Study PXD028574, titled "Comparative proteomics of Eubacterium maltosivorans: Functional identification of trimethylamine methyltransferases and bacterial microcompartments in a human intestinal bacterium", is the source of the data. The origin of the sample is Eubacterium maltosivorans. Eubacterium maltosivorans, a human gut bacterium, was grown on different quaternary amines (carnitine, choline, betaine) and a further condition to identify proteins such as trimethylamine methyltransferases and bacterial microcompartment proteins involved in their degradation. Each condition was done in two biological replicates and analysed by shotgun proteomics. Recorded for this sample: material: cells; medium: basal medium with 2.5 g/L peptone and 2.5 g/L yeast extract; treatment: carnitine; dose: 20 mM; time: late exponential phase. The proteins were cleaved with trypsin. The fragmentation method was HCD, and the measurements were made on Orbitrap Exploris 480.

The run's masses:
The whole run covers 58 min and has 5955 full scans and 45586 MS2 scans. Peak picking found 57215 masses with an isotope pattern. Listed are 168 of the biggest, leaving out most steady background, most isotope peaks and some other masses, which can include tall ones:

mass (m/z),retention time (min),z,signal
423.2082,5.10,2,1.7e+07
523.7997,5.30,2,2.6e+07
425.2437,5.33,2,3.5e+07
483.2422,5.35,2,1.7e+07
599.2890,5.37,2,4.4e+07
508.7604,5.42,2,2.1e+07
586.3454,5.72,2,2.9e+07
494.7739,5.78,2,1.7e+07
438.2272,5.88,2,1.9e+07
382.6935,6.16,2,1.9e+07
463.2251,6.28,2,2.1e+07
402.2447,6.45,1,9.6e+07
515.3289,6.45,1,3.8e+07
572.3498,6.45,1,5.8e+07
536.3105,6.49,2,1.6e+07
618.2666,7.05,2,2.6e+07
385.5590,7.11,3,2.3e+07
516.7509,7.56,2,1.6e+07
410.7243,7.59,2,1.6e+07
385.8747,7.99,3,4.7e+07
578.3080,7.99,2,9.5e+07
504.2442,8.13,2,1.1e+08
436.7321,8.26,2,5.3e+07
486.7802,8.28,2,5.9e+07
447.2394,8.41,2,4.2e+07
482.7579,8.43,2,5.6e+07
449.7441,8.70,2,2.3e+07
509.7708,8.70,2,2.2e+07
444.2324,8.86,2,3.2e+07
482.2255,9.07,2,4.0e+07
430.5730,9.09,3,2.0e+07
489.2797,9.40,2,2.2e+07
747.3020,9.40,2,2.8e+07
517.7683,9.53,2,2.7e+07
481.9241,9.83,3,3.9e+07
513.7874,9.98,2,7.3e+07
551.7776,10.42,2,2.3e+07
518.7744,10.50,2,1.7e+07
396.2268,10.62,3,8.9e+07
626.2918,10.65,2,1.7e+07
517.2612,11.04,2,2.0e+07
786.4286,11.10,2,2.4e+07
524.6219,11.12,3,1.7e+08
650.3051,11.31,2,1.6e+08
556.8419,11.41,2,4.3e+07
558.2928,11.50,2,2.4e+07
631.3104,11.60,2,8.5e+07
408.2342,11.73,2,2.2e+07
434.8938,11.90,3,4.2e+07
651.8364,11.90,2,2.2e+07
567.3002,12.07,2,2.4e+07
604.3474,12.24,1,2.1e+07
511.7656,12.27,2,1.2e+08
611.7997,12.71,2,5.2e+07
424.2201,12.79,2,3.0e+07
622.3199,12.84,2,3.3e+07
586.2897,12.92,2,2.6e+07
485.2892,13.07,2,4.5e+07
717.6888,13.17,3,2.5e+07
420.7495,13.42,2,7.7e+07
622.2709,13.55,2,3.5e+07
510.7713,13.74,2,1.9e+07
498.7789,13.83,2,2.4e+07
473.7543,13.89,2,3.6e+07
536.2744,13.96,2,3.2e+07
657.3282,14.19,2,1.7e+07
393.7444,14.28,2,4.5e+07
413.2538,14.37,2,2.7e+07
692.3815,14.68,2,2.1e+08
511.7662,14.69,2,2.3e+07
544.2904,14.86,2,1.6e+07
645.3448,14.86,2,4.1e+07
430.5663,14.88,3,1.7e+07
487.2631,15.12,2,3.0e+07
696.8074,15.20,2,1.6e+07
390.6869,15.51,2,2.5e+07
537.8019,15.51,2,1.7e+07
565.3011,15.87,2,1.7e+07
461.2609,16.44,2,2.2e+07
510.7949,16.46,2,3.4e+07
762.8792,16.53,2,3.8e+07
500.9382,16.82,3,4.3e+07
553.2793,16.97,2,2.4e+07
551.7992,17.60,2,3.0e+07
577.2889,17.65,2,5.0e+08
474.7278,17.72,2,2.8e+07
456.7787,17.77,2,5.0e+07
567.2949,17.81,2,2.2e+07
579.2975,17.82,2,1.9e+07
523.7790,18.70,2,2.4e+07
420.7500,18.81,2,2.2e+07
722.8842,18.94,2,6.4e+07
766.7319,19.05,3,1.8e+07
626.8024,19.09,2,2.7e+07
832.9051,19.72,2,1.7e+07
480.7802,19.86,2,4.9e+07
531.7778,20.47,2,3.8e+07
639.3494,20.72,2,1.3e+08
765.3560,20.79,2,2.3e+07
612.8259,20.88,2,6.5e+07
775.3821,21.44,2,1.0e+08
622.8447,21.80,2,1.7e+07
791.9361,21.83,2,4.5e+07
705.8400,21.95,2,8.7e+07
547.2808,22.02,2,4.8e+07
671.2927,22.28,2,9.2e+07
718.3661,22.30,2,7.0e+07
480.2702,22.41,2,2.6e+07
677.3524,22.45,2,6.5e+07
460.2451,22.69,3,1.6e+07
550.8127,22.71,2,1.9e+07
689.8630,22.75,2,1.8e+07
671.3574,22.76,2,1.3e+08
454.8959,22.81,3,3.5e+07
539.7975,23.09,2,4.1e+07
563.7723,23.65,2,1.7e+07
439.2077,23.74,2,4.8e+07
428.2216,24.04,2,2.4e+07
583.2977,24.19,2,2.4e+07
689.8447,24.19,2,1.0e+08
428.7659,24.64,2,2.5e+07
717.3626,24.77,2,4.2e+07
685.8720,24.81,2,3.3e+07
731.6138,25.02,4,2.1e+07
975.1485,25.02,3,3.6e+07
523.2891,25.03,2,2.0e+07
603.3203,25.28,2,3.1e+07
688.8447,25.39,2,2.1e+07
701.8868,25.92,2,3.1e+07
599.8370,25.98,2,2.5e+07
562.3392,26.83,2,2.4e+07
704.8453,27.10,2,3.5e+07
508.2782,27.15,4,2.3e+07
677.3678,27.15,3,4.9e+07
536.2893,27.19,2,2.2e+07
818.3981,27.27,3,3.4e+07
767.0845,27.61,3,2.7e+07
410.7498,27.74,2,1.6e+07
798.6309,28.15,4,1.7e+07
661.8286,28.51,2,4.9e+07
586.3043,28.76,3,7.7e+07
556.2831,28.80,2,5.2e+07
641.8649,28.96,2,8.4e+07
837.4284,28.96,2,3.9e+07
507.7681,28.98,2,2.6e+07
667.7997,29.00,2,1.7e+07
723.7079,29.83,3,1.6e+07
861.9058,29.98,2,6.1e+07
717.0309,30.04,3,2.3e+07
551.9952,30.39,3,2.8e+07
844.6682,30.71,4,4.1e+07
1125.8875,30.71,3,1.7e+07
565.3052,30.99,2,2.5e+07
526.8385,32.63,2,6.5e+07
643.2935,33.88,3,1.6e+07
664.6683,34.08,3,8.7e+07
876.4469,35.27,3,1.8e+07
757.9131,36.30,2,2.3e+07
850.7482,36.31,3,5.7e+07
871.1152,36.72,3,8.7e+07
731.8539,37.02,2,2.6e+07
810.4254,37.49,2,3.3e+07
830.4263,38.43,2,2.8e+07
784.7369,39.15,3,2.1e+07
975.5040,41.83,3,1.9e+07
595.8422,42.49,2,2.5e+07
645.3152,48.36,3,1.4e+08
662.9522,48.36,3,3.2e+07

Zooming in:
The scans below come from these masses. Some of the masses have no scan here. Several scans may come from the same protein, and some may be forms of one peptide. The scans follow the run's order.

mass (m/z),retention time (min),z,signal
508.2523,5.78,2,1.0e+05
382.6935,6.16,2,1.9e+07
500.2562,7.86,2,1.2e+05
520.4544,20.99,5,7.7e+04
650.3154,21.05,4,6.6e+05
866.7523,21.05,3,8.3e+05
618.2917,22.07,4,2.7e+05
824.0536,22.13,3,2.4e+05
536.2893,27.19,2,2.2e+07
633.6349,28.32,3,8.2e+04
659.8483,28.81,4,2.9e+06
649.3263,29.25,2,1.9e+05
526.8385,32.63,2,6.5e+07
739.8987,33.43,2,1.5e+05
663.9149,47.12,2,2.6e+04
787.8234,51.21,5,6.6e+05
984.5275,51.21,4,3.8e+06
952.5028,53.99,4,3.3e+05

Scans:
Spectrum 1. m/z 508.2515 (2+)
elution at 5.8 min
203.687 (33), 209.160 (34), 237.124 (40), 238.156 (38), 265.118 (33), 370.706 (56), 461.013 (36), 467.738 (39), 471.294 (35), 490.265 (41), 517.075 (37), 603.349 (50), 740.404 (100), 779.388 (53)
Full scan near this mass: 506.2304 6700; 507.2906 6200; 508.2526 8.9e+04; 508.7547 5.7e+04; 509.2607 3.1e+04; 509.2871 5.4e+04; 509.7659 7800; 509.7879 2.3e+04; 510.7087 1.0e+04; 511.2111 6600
Peptide: M(ox)QHLTVDR
Certainty: very likely
Annotated peaks: 237.124 y4-NH3 2+, 370.706 y6 2+, 490.265 y4, 603.349 y5, 740.404 y6

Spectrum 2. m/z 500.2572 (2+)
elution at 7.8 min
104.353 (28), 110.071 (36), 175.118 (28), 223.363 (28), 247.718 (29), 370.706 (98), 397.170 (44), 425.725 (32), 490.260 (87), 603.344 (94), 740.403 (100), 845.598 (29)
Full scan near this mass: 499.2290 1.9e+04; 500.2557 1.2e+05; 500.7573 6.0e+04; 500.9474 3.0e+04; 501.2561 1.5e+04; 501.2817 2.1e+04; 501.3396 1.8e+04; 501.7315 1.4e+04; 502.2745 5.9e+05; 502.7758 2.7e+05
Against scan 1, this peptide measures about 15.99 Da lighter. Shared peaks include that scan's y4, y5, y6 and y6 2+.
Peptide: MQHLTVDR
Certainty: near certain
Annotated peaks: 110.071 imm. H, 175.118 y1, 370.706 y6 2+, 397.170 b3, 425.725 y7-H2O 2+, 490.260 y4, 603.344 y5, 740.403 y6

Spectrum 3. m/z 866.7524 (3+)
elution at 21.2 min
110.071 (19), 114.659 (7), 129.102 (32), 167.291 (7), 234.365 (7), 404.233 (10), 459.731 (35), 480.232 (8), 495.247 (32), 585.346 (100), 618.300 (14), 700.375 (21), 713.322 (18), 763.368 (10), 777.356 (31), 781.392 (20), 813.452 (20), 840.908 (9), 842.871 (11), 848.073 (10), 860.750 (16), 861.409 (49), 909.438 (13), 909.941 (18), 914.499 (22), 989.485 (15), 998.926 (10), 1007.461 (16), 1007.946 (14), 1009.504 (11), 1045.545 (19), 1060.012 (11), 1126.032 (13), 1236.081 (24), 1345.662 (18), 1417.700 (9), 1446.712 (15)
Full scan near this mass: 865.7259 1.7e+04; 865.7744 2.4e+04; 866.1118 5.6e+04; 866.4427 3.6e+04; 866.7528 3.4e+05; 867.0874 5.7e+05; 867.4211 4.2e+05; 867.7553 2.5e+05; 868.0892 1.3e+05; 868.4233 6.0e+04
Peptide: KGYMTTVHAYTGDQMTLDGPQRK
Certainty: near certain
Annotated peaks: 110.071 imm. H, 129.102 y1-H2O, 459.731 b8 2+, 480.232 b4, 495.247 b9 2+, 585.346 y5, 618.300 b11-H2O 2+, 700.375 y6, 713.322 b13 2+, 763.368 b7-H2O, 777.356 b14 2+, 781.392 b7, 813.452 y7, 840.908 y15 2+, 842.871 b15 2+, 860.750 prec-H2O 3+, 909.438 y16 2+, 909.941 y16 2+ isotope, 914.499 y8, 989.485 b9, 998.926 b18-NH3 2+, 1007.461 b18 2+, 1009.504 y18 2+, 1045.545 y9, 1060.012 y19 2+, 1345.662 y12, 1446.712 y13

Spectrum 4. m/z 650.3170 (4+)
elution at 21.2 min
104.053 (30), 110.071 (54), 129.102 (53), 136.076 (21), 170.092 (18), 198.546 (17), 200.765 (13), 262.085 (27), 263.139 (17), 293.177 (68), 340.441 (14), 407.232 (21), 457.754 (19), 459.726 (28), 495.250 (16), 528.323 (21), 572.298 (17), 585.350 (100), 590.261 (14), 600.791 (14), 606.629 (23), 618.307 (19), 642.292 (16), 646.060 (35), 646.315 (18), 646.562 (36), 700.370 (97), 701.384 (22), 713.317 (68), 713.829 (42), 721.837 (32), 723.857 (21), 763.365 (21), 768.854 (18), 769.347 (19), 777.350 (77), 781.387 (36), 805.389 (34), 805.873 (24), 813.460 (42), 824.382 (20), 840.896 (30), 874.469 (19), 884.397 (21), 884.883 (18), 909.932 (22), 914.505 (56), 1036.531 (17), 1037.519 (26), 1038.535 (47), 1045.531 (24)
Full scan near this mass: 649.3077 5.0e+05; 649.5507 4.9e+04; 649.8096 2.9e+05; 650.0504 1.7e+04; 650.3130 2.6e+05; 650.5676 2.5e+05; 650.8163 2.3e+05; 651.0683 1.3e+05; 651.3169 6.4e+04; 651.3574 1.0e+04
Same neutral mass as scan 3, in a different charge state and at about the same time. The peaks in common include that scan's b13 2+, b14 2+, y5, y6, y7, y8, y9 and y15 2+.
Peptide: KGYMTTVHAYTGDQMTLDGPQRK
Certainty: near certain
Annotated peaks: 104.053 imm. M, 110.071 imm. H, 129.102 y1-H2O, 136.076 imm. Y, 293.177 y5 2+, 407.232 y7 2+, 457.754 y8 2+, 459.726 b8 2+, 495.250 b9 2+, 528.323 y4, 585.350 y5, 606.629 y16 3+, 618.307 b11-H2O 2+, 646.060 prec-NH3 4+, 646.315 prec-NH3 4+ isotope, 646.562 prec-NH3 4+ 2nd isotope, 700.370 y6, 713.317 b13 2+, 723.857 y13 2+, 768.854 b14-NH3 2+, 777.350 b14 2+, 781.387 b7, 805.389 y14 2+, 813.460 y7, 840.896 y15 2+, 884.397 b16-H2O 2+, 884.883 b16-NH3 2+, 914.505 y8, 1045.531 y9

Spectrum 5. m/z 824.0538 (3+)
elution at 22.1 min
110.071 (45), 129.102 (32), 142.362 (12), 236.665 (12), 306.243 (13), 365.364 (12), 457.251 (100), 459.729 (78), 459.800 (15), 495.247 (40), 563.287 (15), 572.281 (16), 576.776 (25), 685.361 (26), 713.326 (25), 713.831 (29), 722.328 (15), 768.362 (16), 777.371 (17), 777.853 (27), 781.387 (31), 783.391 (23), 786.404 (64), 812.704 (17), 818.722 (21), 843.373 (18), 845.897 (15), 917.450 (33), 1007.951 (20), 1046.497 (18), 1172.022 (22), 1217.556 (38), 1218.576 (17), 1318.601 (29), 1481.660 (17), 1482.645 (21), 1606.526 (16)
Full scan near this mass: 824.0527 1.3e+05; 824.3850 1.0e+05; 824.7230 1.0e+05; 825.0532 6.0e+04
Relative to scan 3, the neutral mass is about 128.10 Da lighter. Recurring here: scan 3's b7, b8 2+, b9 2+ and b13 2+. Shifted by that mass: that scan's y5 to 457.251 (y4 here), y6 to 572.281 (y5 here), y7 to 685.361 (y6 here), y8 to 786.404 (y7 here), y9 to 917.450 (y8 here).
Peptide: KGYMTTVHAYTGDQMTLDGPQR
Certainty: near certain
Annotated peaks: 110.071 imm. H, 457.251 y4, 459.729 b8 2+, 495.247 b9 2+, 572.281 y5, 576.776 b10 2+, 685.361 y6, 713.326 b13 2+, 713.831 b13 2+ isotope, 781.387 b7, 786.404 y7, 917.450 y8, 1217.556 y11, 1318.601 y12, 1481.660 y13

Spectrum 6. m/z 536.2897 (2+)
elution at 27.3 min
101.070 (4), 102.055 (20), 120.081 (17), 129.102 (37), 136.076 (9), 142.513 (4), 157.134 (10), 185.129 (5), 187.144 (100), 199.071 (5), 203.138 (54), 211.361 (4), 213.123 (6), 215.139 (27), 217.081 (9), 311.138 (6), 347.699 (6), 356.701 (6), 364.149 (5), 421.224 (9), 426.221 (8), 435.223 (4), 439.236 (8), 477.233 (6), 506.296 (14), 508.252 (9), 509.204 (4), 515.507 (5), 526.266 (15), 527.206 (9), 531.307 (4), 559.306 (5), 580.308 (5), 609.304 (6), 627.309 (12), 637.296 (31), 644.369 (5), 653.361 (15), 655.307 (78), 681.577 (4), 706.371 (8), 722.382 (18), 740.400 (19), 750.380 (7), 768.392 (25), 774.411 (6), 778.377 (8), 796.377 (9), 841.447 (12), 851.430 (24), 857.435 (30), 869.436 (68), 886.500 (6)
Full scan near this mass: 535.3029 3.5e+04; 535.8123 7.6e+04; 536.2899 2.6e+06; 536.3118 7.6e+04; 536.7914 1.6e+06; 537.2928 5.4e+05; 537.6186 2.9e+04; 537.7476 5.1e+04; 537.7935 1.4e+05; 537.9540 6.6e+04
Peptide: TIKYFSELA
Certainty: near certain
Annotated peaks: 102.055 imm. E, 120.081 imm. F, 136.076 imm. Y, 185.129 y2-H2O, 187.144 a2, 199.071 internal SE-H2O, 203.138 y2, 215.139 b2, 217.081 internal SE, 311.138 internal YF, 364.149 internal FSE, 426.221 b7-H2O 2+, 435.223 b7 2+, 439.236 internal KYF, 477.233 internal FSEL, 506.296 b4, 526.266 internal KYFS, 653.361 b5, 722.382 b6-H2O, 740.400 b6, 841.447 a7, 851.430 b7-H2O, 857.435 y7, 869.436 b7

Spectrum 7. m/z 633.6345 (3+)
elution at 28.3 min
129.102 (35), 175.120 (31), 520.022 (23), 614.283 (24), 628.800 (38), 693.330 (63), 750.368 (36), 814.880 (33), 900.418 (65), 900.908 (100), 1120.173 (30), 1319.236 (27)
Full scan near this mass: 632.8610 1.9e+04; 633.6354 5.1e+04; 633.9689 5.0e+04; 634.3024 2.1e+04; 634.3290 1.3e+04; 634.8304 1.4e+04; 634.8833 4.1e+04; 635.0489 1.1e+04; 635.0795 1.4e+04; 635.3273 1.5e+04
Peptide: VGDEIEAFVYRDSQDR
Certainty: very likely
Annotated peaks: 129.102 a2, 175.120 y1, 628.800 y10 2+, 693.330 y11 2+, 900.418 y15 2+

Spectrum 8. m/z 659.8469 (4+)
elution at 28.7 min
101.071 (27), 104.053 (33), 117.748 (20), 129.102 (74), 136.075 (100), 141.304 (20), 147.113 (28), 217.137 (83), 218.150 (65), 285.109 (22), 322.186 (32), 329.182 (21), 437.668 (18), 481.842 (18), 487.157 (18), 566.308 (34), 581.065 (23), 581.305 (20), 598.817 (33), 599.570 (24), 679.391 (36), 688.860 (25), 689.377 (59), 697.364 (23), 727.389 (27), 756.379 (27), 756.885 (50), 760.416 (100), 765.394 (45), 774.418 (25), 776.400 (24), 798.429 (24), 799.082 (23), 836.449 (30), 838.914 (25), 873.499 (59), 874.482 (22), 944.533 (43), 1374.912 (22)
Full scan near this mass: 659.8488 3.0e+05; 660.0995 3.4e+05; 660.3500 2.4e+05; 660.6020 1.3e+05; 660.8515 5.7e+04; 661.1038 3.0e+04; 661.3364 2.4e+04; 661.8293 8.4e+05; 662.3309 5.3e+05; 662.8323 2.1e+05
Peptide: MLAHLLKYDSAQGTYALADKVEAK
Certainty: near certain
Annotated peaks: 101.071 imm. Q, 104.053 imm. M, 129.102 y1-H2O, 136.075 imm. Y, 147.113 y1, 217.137 a2, 218.150 y2, 322.186 internal LAH, 329.182 y3-H2O, 566.308 b5, 598.817 y22 4+, 679.391 b6, 688.860 y13-NH3 2+, 689.377 y6, 697.364 y13 2+, 756.379 b14-H2O 2+, 756.885 b14-NH3 2+, 760.416 y7, 765.394 b14 2+, 774.418 y21 3+, 776.400 y15 2+, 873.499 y8, 944.533 y9

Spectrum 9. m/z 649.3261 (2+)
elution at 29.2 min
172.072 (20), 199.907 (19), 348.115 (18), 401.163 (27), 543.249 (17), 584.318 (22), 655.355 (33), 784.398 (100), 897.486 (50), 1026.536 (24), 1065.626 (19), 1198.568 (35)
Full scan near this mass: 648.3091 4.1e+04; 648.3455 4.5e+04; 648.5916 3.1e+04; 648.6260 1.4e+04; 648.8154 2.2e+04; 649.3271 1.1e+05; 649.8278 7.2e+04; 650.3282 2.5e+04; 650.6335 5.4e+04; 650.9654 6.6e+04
Peptide: VGDEIEAFVYR
Certainty: near certain
Annotated peaks: 401.163 b4, 584.318 y4, 655.355 y5, 784.398 y6, 897.486 y7, 1026.536 y8, 1198.568 y10

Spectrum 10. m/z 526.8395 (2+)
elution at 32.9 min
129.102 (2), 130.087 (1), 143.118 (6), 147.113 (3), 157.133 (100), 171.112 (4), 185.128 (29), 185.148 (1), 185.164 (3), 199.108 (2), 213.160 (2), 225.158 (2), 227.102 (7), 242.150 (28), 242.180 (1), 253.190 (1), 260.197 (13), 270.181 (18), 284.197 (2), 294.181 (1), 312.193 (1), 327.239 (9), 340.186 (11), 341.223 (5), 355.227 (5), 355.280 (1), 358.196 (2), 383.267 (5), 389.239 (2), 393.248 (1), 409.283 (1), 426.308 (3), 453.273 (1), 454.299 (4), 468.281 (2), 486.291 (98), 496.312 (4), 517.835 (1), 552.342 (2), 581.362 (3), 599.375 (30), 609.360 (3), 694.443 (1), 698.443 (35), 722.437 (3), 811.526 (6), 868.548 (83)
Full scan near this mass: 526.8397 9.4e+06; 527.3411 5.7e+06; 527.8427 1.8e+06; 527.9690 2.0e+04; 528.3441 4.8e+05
Peptide: AIGLVIPELK
Certainty: near certain
Annotated peaks: 129.102 y1-H2O, 130.087 y1-NH3, 143.118 internal IG-CO, 147.113 y1, 157.133 a2, 171.112 internal IG, 185.128 b2, 185.164 internal LV-CO, 199.108 internal PE-CO, 213.160 internal LV, 227.102 internal PE, 242.150 b3, 260.197 y2, 270.181 internal GLV, 284.197 internal IGL, 340.186 internal IPE, 383.267 internal IGLV, 389.239 y3, 426.308 a5, 453.273 internal IPEL, 454.299 b5, 468.281 y4-H2O, 486.291 y4, 517.835 prec-H2O 2+, 581.362 y5-H2O, 599.375 y5, 698.443 y6, 811.526 y7, 868.548 y8

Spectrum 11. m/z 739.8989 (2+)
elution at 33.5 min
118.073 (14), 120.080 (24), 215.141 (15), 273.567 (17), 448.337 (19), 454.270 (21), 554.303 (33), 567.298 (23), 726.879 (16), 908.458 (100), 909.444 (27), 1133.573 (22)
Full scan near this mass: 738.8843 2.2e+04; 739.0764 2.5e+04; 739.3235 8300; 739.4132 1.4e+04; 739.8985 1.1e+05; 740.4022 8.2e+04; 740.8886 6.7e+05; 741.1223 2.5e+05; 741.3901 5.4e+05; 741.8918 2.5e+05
Peptide: SGLTLVPDAAPYFK
Certainty: toss-up
Annotated peaks: 120.080 imm. F, 215.141 internal LT, 454.270 b5-H2O, 554.303 y4, 908.458 y8

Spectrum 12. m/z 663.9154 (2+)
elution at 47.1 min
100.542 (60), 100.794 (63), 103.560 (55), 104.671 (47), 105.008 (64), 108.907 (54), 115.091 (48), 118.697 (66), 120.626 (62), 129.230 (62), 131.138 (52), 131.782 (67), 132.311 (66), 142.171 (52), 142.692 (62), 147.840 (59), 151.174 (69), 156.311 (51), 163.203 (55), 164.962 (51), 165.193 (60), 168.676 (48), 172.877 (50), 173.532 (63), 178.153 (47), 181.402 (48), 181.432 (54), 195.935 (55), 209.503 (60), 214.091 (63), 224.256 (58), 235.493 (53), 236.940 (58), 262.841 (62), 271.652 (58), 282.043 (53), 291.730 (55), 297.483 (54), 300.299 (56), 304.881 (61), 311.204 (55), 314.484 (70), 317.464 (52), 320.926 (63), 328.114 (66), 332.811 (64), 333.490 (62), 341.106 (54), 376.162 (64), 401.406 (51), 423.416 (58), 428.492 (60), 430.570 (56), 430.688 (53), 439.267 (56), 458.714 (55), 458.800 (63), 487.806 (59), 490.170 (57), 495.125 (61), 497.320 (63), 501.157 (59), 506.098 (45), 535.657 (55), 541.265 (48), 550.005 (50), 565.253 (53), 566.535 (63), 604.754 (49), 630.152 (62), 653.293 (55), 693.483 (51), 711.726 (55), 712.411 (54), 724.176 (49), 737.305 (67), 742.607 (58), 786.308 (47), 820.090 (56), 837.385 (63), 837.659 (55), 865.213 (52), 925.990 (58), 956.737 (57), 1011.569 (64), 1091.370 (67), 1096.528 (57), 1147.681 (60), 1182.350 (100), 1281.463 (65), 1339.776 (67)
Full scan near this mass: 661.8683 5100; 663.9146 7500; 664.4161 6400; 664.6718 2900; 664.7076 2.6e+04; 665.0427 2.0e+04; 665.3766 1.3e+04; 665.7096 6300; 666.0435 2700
Peptide: no peptide assigned

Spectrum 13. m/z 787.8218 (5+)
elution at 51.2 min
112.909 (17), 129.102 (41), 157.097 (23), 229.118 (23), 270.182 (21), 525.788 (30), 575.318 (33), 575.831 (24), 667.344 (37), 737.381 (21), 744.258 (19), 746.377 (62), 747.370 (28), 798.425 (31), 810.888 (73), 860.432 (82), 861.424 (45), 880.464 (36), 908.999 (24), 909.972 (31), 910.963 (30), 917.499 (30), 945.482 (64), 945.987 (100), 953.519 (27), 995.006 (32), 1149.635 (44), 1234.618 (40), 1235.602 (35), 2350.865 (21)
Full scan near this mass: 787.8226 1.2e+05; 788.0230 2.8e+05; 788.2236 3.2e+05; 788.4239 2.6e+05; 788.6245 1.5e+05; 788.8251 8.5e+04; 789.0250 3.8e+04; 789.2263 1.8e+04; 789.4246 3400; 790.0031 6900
Peptide: GVLDGGAQRVPVPTGSLTQLVAVVEGTVTADQVNEAMKK
Certainty: very likely
Annotated peaks: 129.102 a2, 157.097 b2, 229.118 internal LD, 270.182 b3, 525.788 b11 2+, 575.318 b12 2+, 667.344 y12 2+, 737.381 b16-H2O 2+, 746.377 y14 2+, 810.888 y15 2+, 860.432 y16 2+, 909.972 y17 2+, 917.499 b19 2+, 945.482 y18 2+, 945.987 y18 2+ isotope, 953.519 b10, 995.006 y19 2+, 1149.635 b12, 1234.618 y11

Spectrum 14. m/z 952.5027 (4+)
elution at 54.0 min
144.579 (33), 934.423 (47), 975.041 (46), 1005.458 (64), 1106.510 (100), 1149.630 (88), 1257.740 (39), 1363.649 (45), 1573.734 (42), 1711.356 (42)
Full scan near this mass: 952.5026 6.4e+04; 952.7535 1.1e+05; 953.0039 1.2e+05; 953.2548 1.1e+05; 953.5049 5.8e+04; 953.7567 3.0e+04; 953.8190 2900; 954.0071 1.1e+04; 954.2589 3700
Peptide: GVLDGGAQRVPVPTGSLTQLVAVVEGTVTADQVNEAMK
Certainty: toss-up
Annotated peaks: 934.423 y8, 1005.458 y9, 1106.510 y10, 1149.630 b12, 1363.649 y13, 1573.734 y15-H2O

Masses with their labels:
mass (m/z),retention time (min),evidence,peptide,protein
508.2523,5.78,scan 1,M(ox)QHLTVDR,RNA-binding protein (A0A4P9C8Q0)
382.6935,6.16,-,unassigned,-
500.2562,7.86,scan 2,MQHLTVDR,RNA-binding protein (A0A4P9C8Q0)
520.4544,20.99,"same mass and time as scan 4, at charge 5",KGYMTTVHAYTGDQMTLDGPQRK,gap
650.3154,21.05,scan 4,KGYMTTVHAYTGDQMTLDGPQRK,gap
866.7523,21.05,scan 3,KGYMTTVHAYTGDQMTLDGPQRK,gap
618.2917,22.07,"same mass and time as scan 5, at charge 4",KGYMTTVHAYTGDQMTLDGPQR,gap
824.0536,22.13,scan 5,KGYMTTVHAYTGDQMTLDGPQR,gap
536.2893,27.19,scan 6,TIKYFSELA,gap
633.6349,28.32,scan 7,VGDEIEAFVYRDSQDR,RNA-binding protein (A0A4P9C8Q0)
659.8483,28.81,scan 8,MLAHLLKYDSAQGTYALADKVEAK,gap
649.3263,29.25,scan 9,VGDEIEAFVYR,RNA-binding protein (A0A4P9C8Q0)
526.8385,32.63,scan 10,AIGLVIPELK,gap
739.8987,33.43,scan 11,SGLTLVPDAAPYFK (uncertain),"Flavin reductase (A0A4P9CCW3), if the peptide is right"
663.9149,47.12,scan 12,unassigned,-
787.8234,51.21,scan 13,GVLDGGAQRVPVPTGSLTQLVAVVEGTVTADQVNEAMKK,gap
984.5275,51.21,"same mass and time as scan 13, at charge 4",GVLDGGAQRVPVPTGSLTQLVAVVEGTVTADQVNEAMKK,gap
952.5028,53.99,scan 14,GVLDGGAQRVPVPTGSLTQLVAVVEGTVTADQVNEAMK (uncertain),"gap, if the peptide is right"

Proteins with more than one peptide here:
- Scans 1, 2, 7 and 9: 3 peptides of RNA-binding protein (CPZ25_006625, A0A4P9C8Q0). These scans cover residues 7-14 and 48-63 of its 282 residues.
- Scans 3, 4, 5, 6, 8, 10 and 13: 6 peptides of Glyceraldehyde-3-phosphate dehydrogenase (gap, A0A4P9CD46). These scans cover residues 40-63, 173-195, 218-266 and 329-337 of its 337 residues. Scan 14 may belong here too.